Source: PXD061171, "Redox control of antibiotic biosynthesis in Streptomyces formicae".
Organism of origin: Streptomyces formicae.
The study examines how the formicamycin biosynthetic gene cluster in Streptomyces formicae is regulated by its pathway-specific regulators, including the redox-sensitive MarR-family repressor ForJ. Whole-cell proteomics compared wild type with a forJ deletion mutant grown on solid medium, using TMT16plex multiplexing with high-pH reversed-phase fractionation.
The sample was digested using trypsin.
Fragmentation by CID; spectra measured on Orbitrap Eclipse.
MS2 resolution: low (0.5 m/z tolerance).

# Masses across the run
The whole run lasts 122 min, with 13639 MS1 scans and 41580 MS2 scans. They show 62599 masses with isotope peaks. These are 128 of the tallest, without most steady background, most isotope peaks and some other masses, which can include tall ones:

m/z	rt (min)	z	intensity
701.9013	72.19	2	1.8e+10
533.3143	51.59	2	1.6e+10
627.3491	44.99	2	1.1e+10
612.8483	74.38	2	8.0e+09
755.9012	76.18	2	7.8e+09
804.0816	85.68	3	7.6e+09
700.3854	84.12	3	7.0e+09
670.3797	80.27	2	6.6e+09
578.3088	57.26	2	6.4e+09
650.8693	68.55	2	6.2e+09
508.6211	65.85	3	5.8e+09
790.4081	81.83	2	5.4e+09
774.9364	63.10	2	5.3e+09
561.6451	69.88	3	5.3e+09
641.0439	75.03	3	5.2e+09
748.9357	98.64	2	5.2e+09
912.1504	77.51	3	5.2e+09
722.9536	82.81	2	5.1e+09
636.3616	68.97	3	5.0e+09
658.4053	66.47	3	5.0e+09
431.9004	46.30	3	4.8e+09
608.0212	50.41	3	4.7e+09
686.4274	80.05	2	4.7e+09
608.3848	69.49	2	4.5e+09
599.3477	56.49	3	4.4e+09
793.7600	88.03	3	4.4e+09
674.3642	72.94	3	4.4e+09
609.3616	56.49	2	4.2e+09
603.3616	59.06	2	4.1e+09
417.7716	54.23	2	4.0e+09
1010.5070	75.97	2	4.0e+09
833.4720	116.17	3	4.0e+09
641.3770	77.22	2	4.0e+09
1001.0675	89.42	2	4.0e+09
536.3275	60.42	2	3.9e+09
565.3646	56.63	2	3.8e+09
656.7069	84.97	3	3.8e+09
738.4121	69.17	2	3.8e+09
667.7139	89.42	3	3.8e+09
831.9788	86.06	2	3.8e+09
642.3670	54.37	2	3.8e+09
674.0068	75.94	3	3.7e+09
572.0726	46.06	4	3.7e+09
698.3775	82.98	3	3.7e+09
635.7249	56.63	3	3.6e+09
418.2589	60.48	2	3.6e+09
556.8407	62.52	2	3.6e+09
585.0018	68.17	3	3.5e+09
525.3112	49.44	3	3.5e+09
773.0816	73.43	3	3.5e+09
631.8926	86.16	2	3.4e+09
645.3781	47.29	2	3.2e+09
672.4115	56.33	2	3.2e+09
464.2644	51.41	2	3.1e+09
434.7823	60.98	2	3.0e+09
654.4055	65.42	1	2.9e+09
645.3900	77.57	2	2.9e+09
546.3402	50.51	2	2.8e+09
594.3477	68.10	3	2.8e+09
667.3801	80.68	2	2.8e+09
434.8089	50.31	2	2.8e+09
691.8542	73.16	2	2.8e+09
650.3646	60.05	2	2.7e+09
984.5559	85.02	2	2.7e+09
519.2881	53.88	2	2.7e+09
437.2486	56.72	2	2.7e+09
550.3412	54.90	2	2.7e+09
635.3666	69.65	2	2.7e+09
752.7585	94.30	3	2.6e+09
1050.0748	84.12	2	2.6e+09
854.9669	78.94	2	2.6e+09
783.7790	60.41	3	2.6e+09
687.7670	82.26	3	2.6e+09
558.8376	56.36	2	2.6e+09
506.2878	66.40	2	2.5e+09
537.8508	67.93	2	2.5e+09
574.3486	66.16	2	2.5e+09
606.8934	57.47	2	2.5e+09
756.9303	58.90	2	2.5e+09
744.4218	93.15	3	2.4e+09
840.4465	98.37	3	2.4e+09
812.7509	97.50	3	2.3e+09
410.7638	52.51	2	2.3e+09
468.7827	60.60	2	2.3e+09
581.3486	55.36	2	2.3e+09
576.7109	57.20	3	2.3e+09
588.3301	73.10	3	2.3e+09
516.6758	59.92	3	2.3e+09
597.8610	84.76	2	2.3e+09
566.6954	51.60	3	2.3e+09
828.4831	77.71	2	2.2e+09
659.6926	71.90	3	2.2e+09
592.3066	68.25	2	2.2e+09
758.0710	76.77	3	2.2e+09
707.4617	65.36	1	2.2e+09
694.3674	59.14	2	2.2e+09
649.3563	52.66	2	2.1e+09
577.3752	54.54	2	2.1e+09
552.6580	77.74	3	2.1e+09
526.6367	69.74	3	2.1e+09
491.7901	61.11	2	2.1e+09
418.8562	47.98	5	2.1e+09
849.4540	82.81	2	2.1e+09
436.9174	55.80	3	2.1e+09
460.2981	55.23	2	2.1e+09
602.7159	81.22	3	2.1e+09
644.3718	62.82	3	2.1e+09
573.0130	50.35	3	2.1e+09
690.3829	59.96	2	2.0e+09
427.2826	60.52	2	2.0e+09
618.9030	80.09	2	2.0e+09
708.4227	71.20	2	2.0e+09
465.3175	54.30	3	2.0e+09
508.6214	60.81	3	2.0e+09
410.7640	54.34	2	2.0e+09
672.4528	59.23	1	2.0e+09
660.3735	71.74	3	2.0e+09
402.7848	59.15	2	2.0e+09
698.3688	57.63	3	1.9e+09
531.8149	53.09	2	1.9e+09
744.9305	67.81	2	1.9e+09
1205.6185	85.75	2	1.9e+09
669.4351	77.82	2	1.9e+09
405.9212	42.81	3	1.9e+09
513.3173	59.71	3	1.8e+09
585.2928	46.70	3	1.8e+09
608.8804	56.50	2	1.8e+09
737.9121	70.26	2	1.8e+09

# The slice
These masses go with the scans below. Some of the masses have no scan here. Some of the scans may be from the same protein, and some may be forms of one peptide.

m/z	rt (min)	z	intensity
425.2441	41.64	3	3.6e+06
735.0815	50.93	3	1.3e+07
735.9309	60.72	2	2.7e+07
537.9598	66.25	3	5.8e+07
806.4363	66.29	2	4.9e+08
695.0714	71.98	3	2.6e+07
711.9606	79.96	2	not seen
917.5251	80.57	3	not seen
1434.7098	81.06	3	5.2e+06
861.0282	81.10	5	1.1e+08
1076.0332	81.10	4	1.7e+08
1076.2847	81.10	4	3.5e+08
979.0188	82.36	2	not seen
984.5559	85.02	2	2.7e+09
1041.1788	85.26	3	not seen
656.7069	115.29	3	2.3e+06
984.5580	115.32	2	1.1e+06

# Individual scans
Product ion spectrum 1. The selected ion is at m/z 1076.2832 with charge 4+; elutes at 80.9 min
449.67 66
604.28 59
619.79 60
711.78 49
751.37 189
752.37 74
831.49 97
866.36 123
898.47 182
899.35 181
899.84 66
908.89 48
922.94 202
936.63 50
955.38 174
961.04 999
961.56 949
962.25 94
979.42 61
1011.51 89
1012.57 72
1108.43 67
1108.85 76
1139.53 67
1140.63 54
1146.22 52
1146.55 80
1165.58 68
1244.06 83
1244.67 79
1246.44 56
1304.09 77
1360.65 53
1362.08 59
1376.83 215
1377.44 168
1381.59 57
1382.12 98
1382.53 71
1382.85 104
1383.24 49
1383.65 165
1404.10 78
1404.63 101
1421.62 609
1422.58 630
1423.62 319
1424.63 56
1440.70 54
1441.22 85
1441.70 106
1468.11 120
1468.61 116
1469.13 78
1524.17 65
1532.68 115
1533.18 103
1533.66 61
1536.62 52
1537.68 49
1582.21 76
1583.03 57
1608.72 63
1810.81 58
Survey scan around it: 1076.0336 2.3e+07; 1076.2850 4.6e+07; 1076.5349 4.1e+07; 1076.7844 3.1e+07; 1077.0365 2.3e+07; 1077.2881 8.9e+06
Possible sequences: {"[TMTpro]-GGQGFFLQVEGASIDK[TMTpro]QDHAADPC[Carbamidomethyl]GQ[Deamidated]IGETAAFDR": "strong, 95%"}
From: Alkaline phosphatase (KY5_4199c, A0A291QCJ4)
Peak identities:
b4	604.28
y13 2+	711.78
b5	751.37
b5 isotope	752.37
y20 3+ or y16-H2O 2+	831.49
y8	866.36
b6	898.47
y17-H2O 2+	899.84
y17 2+	908.89
b22 3+	961.04
y9	979.42
b7	1011.51
b7 isotope	1012.57
y10	1108.43
b8	1139.53
b8 isotope	1140.63
y11	1165.58
b18 2+	1244.06
y21 2+	1304.09
y22 2+	1360.65
b34 3+	1376.83
b21 2+	1383.65
y23 2+	1404.10
y13	1422.58
y13 isotope	1423.62
b22 2+	1441.22
y25 2+	1468.11
y26 2+	1532.68
y27 2+	1582.21
y15	1608.72
b15	1810.81

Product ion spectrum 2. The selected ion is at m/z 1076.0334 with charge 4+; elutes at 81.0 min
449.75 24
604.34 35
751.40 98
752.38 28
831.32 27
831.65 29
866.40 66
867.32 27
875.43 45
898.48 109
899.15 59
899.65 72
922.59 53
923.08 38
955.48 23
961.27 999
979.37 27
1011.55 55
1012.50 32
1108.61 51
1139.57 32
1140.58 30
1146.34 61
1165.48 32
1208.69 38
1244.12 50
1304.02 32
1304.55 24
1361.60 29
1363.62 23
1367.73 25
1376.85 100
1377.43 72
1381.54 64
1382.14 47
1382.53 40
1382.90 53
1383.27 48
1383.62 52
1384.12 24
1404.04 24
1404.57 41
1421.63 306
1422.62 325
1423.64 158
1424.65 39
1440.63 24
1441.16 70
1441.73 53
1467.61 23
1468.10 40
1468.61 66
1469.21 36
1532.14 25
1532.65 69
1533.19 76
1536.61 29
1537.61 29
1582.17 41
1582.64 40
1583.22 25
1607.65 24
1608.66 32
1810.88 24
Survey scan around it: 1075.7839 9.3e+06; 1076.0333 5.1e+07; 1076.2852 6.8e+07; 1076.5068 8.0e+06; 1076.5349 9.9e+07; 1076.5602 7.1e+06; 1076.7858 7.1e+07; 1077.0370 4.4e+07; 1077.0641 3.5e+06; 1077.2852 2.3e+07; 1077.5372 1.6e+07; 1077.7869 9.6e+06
Relative to scan 1, the neutral mass is about 1.00 Da lighter. Recurring here: that scan's b6, b7, b8, b15, b21 2+, b22 3+, y8 and y25 2+.
Possible sequences: {"[TMTpro]-GGQGFFLQVEGASIDK[TMTpro]QDHAADPC[Carbamidomethyl]GQIGETAAFDR": "very strong, 99%"}
From: Alkaline phosphatase (KY5_4199c, A0A291QCJ4)
Peak identities:
b4	604.34
b5	751.40
b5 isotope	752.38
y8	866.40
y8 isotope	867.32
b6	898.48
b22 3+	961.27
b7	1011.55
b7 isotope	1012.50
b8	1139.57
b8 isotope	1140.58
b10	1367.73
b21 2+	1383.27
y13-NH3	1404.57
y13	1421.63
y13 isotope	1422.62
y25 2+	1467.61
y26 2+	1532.14
y14	1536.61
y14 isotope	1537.61
y15	1607.65
b15	1810.88

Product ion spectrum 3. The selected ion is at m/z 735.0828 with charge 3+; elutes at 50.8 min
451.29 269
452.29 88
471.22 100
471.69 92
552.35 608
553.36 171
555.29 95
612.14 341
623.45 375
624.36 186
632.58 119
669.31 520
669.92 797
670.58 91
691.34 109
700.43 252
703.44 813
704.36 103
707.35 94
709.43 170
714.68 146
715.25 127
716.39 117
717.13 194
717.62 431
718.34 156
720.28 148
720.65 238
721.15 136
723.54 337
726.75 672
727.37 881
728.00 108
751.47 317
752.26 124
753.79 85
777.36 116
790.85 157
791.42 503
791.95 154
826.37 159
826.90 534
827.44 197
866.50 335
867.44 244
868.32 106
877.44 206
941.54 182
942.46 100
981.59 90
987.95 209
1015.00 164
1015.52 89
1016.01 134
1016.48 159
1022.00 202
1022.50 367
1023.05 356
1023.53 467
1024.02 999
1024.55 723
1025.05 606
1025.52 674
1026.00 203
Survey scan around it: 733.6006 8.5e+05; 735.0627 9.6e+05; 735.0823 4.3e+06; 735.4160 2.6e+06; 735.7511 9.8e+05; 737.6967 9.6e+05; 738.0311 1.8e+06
Possible sequences: {"[TMTpro]-PGRPAGTPALDDQATK[TMTpro]": "very strong, 99%"}
From: Alkaline phosphatase (KY5_4199c, A0A291QCJ4)
Peak identities:
y1	451.29
y1 isotope	452.29
y2	552.35
y2 isotope	553.36
b9 2+	555.29
b10 2+	612.14
y3	623.45
y3 isotope	624.36
b11 2+	669.31
b12 2+	727.37
y4	751.47
b13 2+	791.42
b14 2+	826.90
y5	866.50
b15 2+	877.44
b7	941.54
b7 isotope	942.46
y6	981.59

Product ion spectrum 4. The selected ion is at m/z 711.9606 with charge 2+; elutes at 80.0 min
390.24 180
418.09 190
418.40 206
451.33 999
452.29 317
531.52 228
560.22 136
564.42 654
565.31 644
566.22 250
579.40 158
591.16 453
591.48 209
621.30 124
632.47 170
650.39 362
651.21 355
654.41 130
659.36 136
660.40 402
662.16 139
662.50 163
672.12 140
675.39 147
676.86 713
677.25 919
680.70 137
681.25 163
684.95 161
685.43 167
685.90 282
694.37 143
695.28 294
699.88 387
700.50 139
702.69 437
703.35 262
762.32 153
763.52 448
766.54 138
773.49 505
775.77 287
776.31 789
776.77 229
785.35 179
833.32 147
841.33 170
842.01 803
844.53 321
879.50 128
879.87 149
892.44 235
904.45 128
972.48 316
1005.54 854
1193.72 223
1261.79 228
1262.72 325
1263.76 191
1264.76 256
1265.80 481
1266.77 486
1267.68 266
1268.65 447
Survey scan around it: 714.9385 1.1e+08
Possible sequences: {"[TMTpro]-ILELAQK[TMTpro]": "very strong, 99%"}
From: Alkaline phosphatase (KY5_4199c, A0A291QCJ4)
Peak identities:
a1	390.24
b1	418.40
y1	451.33
y1 isotope	452.29
y2	579.40
a3 or y3-H2O	632.47
y3	650.39
b3	660.40
parent-H2O 2+	702.69
y4	763.52
b4	773.49
b5	844.53
y5	892.44
b6	972.48
y6	1005.54

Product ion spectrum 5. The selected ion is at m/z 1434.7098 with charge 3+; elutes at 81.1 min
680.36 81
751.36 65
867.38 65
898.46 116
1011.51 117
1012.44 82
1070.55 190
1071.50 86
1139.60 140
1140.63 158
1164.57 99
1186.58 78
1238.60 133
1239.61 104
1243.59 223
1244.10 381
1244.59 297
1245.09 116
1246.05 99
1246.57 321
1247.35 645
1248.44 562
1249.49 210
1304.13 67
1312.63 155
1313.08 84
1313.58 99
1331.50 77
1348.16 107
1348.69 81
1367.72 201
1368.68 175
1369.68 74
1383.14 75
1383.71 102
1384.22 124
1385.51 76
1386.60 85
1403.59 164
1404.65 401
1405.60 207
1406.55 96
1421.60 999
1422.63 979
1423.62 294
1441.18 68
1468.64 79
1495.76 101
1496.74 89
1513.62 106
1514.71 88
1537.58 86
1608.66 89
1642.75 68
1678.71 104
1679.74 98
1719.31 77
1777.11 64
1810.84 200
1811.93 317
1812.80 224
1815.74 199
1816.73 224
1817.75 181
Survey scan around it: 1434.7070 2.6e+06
The same neutral mass as scan 1, at another charge and at about the same time. A modification may sit on another residue here, which would move the fragments between the two sites. Shared peaks include scan 1's b5, b6, b7, b8, b15, b18 2+, b21 2+ and b22 2+.
Possible sequences: {"[TMTpro]-GGQGFFLQVEGASIDK[TMTpro]Q[Deamidated]DHAADPC[Carbamidomethyl]GQIGETAAFDR": "weak, 55%", "[TMTpro]-GGQGFFLQVEGASIDK[TMTpro]QDHAADPC[Carbamidomethyl]GQIGETAAFDR as its M+1 isotope": "very weak, 20%", "[TMTpro]-GGQGFFLQVEGASIDK[TMTpro]QDHAADPC[Carbamidomethyl]GQ[Deamidated]IGETAAFDR": "very weak, 10%", "[TMTpro]-GGQGFFLQ[Deamidated]VEGASIDK[TMTpro]QDHAADPC[Carbamidomethyl]GQIGETAAFDR": "very weak, 5%"}
From: Alkaline phosphatase (KY5_4199c, A0A291QCJ4)
Peak identities, assuming the first:
y6	680.36
b5	751.36
b6	898.46
b7	1011.51
b7 isotope	1012.44
b8	1139.60
y11	1164.57
b17 2+	1186.58
b9	1238.60
b9 isotope	1239.61
b18 2+	1244.10
y20 2+	1246.57
b19 2+	1312.63
b20 2+	1348.16
b10	1367.72
b10 isotope	1368.68
b21 2+	1383.71
y13-H2O	1403.59
y23 2+	1404.65
y13	1421.60
y13 isotope	1422.63
b22 2+	1441.18
y25 2+	1468.64
b12	1495.76
b12 isotope	1496.74
y16	1678.71
y16 isotope	1679.74
b27 2+	1719.31
b15	1810.84
b29 2+	1811.93
y17	1815.74
y17 isotope	1816.73

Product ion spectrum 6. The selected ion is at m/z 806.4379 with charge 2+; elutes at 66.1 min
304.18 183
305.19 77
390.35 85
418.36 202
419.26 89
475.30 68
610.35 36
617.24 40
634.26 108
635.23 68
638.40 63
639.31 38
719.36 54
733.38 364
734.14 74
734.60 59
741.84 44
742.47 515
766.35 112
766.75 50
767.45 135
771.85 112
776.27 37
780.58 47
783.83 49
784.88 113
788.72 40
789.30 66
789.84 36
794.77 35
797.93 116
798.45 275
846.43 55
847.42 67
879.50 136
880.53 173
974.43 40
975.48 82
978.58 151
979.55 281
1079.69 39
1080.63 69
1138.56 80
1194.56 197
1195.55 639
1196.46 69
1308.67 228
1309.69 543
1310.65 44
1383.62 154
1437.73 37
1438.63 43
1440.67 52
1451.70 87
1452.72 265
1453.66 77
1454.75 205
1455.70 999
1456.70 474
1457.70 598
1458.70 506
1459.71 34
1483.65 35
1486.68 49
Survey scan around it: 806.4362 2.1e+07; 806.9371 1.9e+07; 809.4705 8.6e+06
Possible sequences: {"[TMTpro]-LGYQIVTNDRE": "very strong, 99%"}
From: Alkaline phosphatase (KY5_4199c, A0A291QCJ4)
Peak identities:
y2	304.18
a1	390.35
b1	418.36
b2	475.30
a3	610.35
y5-NH3	617.24
y5	634.26
b3	638.40
y6	733.38
b4	766.35
y7	846.43
b5	879.50
y8	974.43
b6	978.58
b7	1079.69
y10	1194.56
b9	1308.67

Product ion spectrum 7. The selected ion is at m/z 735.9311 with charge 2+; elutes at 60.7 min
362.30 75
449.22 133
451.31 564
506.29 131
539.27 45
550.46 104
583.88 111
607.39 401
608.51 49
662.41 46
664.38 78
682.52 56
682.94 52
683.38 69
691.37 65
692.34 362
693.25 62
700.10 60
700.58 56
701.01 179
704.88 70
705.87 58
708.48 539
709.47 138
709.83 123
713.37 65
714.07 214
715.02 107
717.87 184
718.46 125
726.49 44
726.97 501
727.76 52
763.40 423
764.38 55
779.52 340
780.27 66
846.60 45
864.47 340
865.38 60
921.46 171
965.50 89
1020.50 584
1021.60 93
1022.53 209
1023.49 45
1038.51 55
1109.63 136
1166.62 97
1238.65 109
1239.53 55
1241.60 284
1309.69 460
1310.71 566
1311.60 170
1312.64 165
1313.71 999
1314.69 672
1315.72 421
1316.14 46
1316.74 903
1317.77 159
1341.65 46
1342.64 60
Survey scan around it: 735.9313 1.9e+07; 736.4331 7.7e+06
Possible sequences: {"[TMTpro]-GSGWATGVK[TMTpro]": "very strong, 99%"}
From: Alkaline phosphatase (KY5_4199c, A0A291QCJ4)
Peak identities:
b1	362.30
b2	449.22
y1	451.31
b3	506.29
y2	550.46
y3	607.39
y3 isotope	608.51
a4	664.38
y4-NH3	691.37
b4	692.34
b4 isotope	693.25
y4	708.48
y4 isotope	709.47
parent-H2O 2+	726.97
b5	763.40
b5 isotope	764.38
y5	779.52
b6	864.47
b6 isotope	865.38
b7	921.46
y6	965.50
b8	1020.50
b8 isotope	1021.60
y7	1022.53
y7 isotope	1023.49
y8	1109.63

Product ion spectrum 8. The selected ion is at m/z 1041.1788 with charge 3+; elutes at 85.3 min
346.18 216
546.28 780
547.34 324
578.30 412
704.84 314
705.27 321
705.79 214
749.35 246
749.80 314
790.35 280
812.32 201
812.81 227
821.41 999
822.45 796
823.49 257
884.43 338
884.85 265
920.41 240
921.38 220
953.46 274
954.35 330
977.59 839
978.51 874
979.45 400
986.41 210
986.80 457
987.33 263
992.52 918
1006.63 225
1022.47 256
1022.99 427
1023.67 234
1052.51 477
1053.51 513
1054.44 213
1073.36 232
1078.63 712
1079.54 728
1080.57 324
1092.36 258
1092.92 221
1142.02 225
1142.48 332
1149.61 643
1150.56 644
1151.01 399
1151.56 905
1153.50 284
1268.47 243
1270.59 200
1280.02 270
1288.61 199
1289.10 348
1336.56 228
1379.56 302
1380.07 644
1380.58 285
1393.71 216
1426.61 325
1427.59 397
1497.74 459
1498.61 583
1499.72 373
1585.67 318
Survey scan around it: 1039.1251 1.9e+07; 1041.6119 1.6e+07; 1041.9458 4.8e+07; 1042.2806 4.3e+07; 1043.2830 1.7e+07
Possible sequences: {"[TMTpro]-DGTPDYVTDSAASGSGWATGVK[TMTpro]TVNG": "strong, 90%"}
From: Alkaline phosphatase (KY5_4199c, A0A291QCJ4)
Peak identities:
b3	578.30
b12 2+	749.35
b5	790.35
b14-H2O 2+	812.32
b14 2+	821.41
y16 2+ or b16-H2O 2+	884.43
b6	953.46
b17-H2O 2+	977.59
y7	978.51
y7 isotope	979.45
b17 2+	986.80
b7	1052.51
y8	1079.54
y8 isotope	1080.57
b21 2+	1151.01
b8	1153.50
b9	1268.47
y10	1336.56
y11	1393.71
b11	1426.61
b12	1497.74

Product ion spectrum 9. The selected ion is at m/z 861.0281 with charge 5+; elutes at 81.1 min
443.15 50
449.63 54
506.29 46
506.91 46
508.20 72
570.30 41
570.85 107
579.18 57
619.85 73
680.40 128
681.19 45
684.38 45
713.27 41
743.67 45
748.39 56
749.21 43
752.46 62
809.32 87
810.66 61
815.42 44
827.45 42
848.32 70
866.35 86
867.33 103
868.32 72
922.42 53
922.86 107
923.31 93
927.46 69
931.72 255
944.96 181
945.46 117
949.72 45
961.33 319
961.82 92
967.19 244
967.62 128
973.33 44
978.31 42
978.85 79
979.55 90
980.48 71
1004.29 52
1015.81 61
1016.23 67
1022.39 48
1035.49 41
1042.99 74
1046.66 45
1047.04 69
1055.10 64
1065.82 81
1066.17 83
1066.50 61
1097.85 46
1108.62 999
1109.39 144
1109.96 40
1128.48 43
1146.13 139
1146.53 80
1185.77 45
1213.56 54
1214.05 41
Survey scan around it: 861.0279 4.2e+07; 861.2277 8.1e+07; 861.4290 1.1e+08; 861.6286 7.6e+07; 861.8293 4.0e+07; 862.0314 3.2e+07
Possible sequences: {"[TMTpro]-GGQGFFLQVEGASIDK[TMTpro]QDHAADPC[Carbamidomethyl]GQIGETAAFDR": "strong, 90%"}
From: Alkaline phosphatase (KY5_4199c, A0A291QCJ4)
Peak identities:
y4	508.20
y5	579.18
y6	680.40
y7	809.32
y8	866.35
b22 3+ or y9-H2O	961.33
y9	979.55
y9 isotope	980.48
b25 3+	1065.82
b26 3+	1108.62
b27 3+	1146.13
y11-H2O	1146.53

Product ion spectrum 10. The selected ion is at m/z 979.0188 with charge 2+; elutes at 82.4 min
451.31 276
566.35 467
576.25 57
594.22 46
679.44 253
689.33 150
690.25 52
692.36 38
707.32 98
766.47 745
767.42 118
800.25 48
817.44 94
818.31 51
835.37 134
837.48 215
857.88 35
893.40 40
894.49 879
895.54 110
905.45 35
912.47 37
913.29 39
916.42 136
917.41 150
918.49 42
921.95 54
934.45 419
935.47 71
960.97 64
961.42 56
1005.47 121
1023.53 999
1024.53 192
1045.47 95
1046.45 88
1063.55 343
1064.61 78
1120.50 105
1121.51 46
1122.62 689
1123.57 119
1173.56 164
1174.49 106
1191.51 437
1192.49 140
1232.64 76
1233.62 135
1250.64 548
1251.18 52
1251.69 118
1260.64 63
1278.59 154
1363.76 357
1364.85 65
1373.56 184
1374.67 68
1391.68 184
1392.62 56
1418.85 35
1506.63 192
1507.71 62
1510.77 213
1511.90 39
Possible sequences: {"GGQGFFLQVEGASIDK[TMTpro]": "very strong, 99%"}
From: Alkaline phosphatase (KY5_4199c, A0A291QCJ4)
Peak identities:
y1	451.31
y2	566.35
b6-H2O	576.25
b6	594.22
y3	679.44
b7-H2O	689.33
b7	707.32
y4	766.47
y4 isotope	767.42
b8-H2O	817.44
b8	835.37
y5	837.48
y13 2+	857.88
y6	894.49
y6 isotope	895.54
b9-H2O	916.42
b9-NH3	917.41
b9-NH3 isotope	918.49
y14 2+	921.95
b9	934.45
b9 isotope	935.47
y7-H2O	1005.47
y7	1023.53
y7 isotope	1024.53
b10-H2O	1045.47
b10	1063.55
b10 isotope	1064.61
b11	1120.50
b11 isotope	1121.51
y8	1122.62
y8 isotope	1123.57
b12-H2O	1173.56
b12	1191.51
b12 isotope	1192.49
y9-H2O	1232.64
y9-NH3	1233.62
y9	1250.64
b13-H2O	1260.64
b13	1278.59
y10	1363.76
y10 isotope	1364.85
b14	1391.68
b14 isotope	1392.62
b15	1506.63
b15 isotope	1507.71
y11	1510.77
y11 isotope	1511.90

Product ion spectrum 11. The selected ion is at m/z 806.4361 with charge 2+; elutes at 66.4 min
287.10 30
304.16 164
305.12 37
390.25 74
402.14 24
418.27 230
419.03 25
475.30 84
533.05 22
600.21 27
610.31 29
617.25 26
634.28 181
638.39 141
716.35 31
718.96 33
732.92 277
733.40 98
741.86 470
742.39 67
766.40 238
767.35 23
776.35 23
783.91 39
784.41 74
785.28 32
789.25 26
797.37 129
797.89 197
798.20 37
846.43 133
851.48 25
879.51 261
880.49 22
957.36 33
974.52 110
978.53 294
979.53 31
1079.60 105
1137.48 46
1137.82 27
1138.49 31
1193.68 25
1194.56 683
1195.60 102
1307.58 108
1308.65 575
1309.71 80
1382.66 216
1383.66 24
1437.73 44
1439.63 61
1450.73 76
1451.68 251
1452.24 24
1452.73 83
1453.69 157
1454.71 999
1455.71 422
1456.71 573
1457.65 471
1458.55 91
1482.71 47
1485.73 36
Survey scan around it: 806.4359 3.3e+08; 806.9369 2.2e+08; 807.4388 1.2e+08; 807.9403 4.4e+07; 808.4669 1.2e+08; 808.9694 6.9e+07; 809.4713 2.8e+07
Same precursor as scan 6 and at about the same time. Recurring here: that scan's b7, b9, y2, y5, y6, y7, y8 and y10.
Possible sequences: {"[TMTpro]-LGYQIVTNDRE": "very strong, 99%"}
From: Alkaline phosphatase (KY5_4199c, A0A291QCJ4)
Peak identities:
y2-NH3	287.10
y2	304.16
a1	390.25
y3-NH3	402.14
b1	418.27
b2	475.30
a3	610.31
y5-NH3	617.25
y5	634.28
b3	638.39
y6-NH3	716.35
b10 2+	732.92
y6	733.40
b4	766.40
b4 isotope	767.35
parent-H2O 2+	797.37
y7	846.43
a5	851.48
b5	879.51
b5 isotope	880.49
y8-NH3	957.36
y8	974.52
b6	978.53
b6 isotope	979.53
b7	1079.60
y9	1137.48
b8	1193.68
y10	1194.56
y10 isotope	1195.60
b9	1308.65
b9 isotope	1309.71

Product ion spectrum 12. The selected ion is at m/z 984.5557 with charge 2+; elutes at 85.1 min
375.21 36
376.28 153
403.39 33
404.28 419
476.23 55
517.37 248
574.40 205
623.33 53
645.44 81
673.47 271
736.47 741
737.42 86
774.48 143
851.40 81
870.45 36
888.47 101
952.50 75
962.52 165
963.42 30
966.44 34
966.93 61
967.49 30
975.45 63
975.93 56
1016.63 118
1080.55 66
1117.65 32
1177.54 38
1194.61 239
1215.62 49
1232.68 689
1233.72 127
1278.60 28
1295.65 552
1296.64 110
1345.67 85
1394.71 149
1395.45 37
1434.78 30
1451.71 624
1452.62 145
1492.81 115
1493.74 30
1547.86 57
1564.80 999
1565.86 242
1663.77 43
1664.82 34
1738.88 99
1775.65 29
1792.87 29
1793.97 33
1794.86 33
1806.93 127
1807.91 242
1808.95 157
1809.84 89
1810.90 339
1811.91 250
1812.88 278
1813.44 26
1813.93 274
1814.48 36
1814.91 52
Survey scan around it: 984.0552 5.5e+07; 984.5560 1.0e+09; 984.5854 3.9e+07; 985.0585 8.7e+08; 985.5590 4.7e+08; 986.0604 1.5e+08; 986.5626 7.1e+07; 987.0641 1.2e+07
Possible sequences: {"[TMTpro]-VLGVTNQTDLFTTVR": "very strong, 99%"}
From: Alkaline phosphatase (KY5_4199c, A0A291QCJ4)
Peak identities:
y3	375.21
a1	376.28
b1	404.28
y4	476.23
b2	517.37
b3	574.40
y5	623.33
a4	645.44
b4	673.47
y6	736.47
y6 isotope	737.42
b5	774.48
y7	851.40
b6-H2O	870.45
b6	888.47
y8	952.50
b7	1016.63
y9	1080.55
b8	1117.65
y10-NH3	1177.54
y10	1194.61
b9-NH3	1215.62
b9	1232.68
b9 isotope	1233.72
y11-NH3	1278.60
y11	1295.65
y11 isotope	1296.64
b10	1345.67
y12	1394.71
y13-NH3	1434.78
y13	1451.71
y13 isotope	1452.62
b11	1492.81
b11 isotope	1493.74
y14-NH3	1547.86
y14	1564.80
y14 isotope	1565.86
b14	1793.97
b14 isotope	1794.86

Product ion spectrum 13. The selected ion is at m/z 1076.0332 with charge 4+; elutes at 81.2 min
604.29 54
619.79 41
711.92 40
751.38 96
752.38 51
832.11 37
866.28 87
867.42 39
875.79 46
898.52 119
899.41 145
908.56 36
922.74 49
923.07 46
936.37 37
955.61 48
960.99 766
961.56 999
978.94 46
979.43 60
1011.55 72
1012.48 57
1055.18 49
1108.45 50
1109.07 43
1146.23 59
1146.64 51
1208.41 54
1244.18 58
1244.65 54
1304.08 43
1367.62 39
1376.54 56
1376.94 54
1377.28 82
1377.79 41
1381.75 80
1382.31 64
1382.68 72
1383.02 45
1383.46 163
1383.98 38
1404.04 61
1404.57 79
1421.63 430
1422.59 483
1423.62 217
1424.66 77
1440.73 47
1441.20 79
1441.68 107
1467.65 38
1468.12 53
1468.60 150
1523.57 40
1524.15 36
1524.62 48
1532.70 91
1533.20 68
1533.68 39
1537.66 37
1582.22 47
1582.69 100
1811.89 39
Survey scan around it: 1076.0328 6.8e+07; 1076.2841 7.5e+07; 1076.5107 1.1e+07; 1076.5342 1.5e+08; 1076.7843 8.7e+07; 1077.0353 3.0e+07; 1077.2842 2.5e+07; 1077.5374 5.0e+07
The same precursor as scan 2 and at about the same time. The peaks in common include scan 2's b6, b7, b10, b21 2+, b22 3+, y8, y13 and y25 2+.
Possible sequences: {"[TMTpro]-GGQGFFLQVEGASIDK[TMTpro]QDHAADPC[Carbamidomethyl]GQIGETAAFDR": "very strong, 99%"}
From: Alkaline phosphatase (KY5_4199c, A0A291QCJ4)
Peak identities:
b4	604.29
b5	751.38
b5 isotope	752.38
y8	866.28
y8 isotope	867.42
b6	898.52
y17 2+	908.56
b22 3+	960.99
y9	979.43
b7	1011.55
b7 isotope	1012.48
b10	1367.62
b21 2+	1383.46
y13-NH3	1404.57
y13	1421.63
b22 2+	1440.73
y25 2+	1467.65
y26 2+	1532.70
b13	1582.69

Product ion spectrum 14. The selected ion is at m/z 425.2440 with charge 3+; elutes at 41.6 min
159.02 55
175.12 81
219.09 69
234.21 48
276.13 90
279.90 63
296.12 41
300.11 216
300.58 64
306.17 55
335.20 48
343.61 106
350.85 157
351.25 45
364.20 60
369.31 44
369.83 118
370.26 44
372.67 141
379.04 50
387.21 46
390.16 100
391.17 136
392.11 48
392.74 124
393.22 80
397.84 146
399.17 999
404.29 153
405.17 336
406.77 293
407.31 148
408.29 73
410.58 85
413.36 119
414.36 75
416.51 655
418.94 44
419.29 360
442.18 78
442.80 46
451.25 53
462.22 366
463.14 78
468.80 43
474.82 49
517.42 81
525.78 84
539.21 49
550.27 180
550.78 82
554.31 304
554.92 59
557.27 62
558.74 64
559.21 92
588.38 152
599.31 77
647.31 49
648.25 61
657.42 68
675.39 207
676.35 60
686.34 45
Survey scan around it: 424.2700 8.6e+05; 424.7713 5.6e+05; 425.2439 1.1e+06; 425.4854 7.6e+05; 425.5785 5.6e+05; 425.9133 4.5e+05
Possible sequences: {"[TMTpro]-VLASHATDR": "very strong, 99%"}
From: Alkaline phosphatase (KY5_4199c, A0A291QCJ4)
Peak identities:
y1	175.12
y5 2+	300.11
y6 2+	343.61
y3	391.17
y3 isotope	392.11
b5-H2O 2+	397.84
b1	404.29
b5 2+	406.77
parent-H2O 3+	419.29
y4	462.22
y4 isotope	463.14
b2	517.42
b8 2+	550.27
b3	588.38
y5	599.31
b4-H2O	657.42
b4	675.39
b4 isotope	676.35
y6	686.34

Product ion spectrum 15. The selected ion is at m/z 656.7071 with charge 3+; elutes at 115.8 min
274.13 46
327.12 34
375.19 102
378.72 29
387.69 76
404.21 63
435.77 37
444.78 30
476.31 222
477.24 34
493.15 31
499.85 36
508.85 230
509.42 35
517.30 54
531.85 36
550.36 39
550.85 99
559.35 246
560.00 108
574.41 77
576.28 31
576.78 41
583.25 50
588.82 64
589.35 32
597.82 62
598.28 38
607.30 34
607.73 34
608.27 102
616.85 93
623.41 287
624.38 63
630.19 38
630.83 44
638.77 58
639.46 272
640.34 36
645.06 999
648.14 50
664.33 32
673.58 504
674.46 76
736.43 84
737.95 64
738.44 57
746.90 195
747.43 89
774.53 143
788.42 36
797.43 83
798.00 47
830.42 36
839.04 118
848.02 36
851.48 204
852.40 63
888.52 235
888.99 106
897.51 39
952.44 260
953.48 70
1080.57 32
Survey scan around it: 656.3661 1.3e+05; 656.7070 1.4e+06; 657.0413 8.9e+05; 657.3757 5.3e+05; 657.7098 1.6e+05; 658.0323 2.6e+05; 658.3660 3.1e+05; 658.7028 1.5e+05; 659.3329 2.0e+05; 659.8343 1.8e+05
The same neutral mass as scan 12, at another charge, but 31 min later. Shared peaks include that scan's b6, y3, y4, y5, y6, y7, y8 and y9.
Possible sequences: {"[TMTpro]-VLGVTNQTDLFTTVR": "very strong, 99%"}
From: Alkaline phosphatase (KY5_4199c, A0A291QCJ4)
Peak identities:
y2	274.13
y3	375.19
b1	404.21
y4	476.31
y4 isotope	477.24
b7 2+	508.85
b2	517.30
b8 2+	559.35
b3	574.41
y10 2+	597.82
b9 2+	616.85
y5	623.41
y5 isotope	624.38
y11-H2O 2+	639.46
b10 2+	673.58
y6	736.43
b11 2+	746.90
b5	774.53
b12 2+	797.43
b13-H2O 2+	839.04
b13 2+	848.02
y7	851.48
y7 isotope	852.40
b6	888.52
b14-H2O 2+ or b14-NH3 2+	888.99
b14 2+	897.51
y8	952.44
y8 isotope	953.48
y9	1080.57

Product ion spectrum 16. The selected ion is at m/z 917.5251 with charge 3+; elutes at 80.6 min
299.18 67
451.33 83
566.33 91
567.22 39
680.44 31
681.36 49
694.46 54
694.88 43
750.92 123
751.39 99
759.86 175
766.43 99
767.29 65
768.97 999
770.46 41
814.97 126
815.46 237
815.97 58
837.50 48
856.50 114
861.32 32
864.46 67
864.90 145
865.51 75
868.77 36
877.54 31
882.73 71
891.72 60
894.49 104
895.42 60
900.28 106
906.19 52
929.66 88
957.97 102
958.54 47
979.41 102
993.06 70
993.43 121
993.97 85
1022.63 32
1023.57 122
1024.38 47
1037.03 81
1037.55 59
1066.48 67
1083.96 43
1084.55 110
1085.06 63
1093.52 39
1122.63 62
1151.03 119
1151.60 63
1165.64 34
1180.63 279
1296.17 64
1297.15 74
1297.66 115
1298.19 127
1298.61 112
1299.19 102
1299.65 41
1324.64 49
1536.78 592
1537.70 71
Relative to scan 10, this peptide measures about 793.53 Da heavier. Recurring here: that scan's y1, y2, y4, y5, y6, y7 and y8.
Possible sequences: {"[TMTpro]-GK[TMTpro]GGQGFFLQVEGASIDK[TMTpro]": "very strong, 99%"}
From: Alkaline phosphatase (KY5_4199c, A0A291QCJ4)
Peak identities:
y1	451.33
y2	566.33
y2 isotope	567.22
b8 2+	694.46
b9 2+	750.92
y4	766.43
b10 2+	815.46
y5	837.50
b11 2+	864.90
y6-NH3	877.54
y6	894.49
y6 isotope	895.42
b13 2+	957.97
y16 2+	979.41
b14 2+	993.43
y7	1023.57
y7 isotope	1024.38
b15 2+	1037.03
b16-NH3 2+ or b16-H2O 2+	1084.55
y8	1122.63
b17 2+	1151.03

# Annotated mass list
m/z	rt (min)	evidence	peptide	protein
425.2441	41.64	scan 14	[TMTpro]-VLASHATDR	Alkaline phosphatase (A0A291QCJ4)
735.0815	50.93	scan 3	[TMTpro]-PGRPAGTPALDDQATK[TMTpro]	Alkaline phosphatase (A0A291QCJ4)
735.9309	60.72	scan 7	[TMTpro]-GSGWATGVK[TMTpro]	Alkaline phosphatase (A0A291QCJ4)
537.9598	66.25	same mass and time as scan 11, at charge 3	[TMTpro]-LGYQIVTNDRE	Alkaline phosphatase (A0A291QCJ4)
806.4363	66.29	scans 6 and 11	[TMTpro]-LGYQIVTNDRE	Alkaline phosphatase (A0A291QCJ4)
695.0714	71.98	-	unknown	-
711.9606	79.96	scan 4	[TMTpro]-ILELAQK[TMTpro]	Alkaline phosphatase (A0A291QCJ4)
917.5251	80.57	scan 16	[TMTpro]-GK[TMTpro]GGQGFFLQVEGASIDK[TMTpro]	Alkaline phosphatase (A0A291QCJ4)
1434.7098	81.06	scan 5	[TMTpro]-GGQGFFLQVEGASIDK[TMTpro]Q[Deamidated]DHAADPC[Carbamidomethyl]GQIGETAAFDR (modification uncertain)	Alkaline phosphatase (A0A291QCJ4)
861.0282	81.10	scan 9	[TMTpro]-GGQGFFLQVEGASIDK[TMTpro]QDHAADPC[Carbamidomethyl]GQIGETAAFDR	Alkaline phosphatase (A0A291QCJ4)
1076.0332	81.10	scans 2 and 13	[TMTpro]-GGQGFFLQVEGASIDK[TMTpro]QDHAADPC[Carbamidomethyl]GQIGETAAFDR	Alkaline phosphatase (A0A291QCJ4)
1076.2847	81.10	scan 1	[TMTpro]-GGQGFFLQVEGASIDK[TMTpro]QDHAADPC[Carbamidomethyl]GQ[Deamidated]IGETAAFDR	Alkaline phosphatase (A0A291QCJ4)
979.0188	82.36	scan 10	GGQGFFLQVEGASIDK[TMTpro]	Alkaline phosphatase (A0A291QCJ4)
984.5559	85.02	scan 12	[TMTpro]-VLGVTNQTDLFTTVR	Alkaline phosphatase (A0A291QCJ4)
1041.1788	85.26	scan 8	[TMTpro]-DGTPDYVTDSAASGSGWATGVK[TMTpro]TVNG	Alkaline phosphatase (A0A291QCJ4)
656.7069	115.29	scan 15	[TMTpro]-VLGVTNQTDLFTTVR	Alkaline phosphatase (A0A291QCJ4)
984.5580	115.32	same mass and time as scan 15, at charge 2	[TMTpro]-VLGVTNQTDLFTTVR	Alkaline phosphatase (A0A291QCJ4)

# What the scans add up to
- Scans 1, 2, 3, 4, 5, 6, 7, 8, 9, 10, 11, 12, 13, 14, 15 and 16: 10 peptides of Alkaline phosphatase (KY5_4199c, A0A291QCJ4). These scans cover residues 100-125, 140-146, 166-174, 239-249, 295-310, 322-358 and 441-455 of its 461 residues.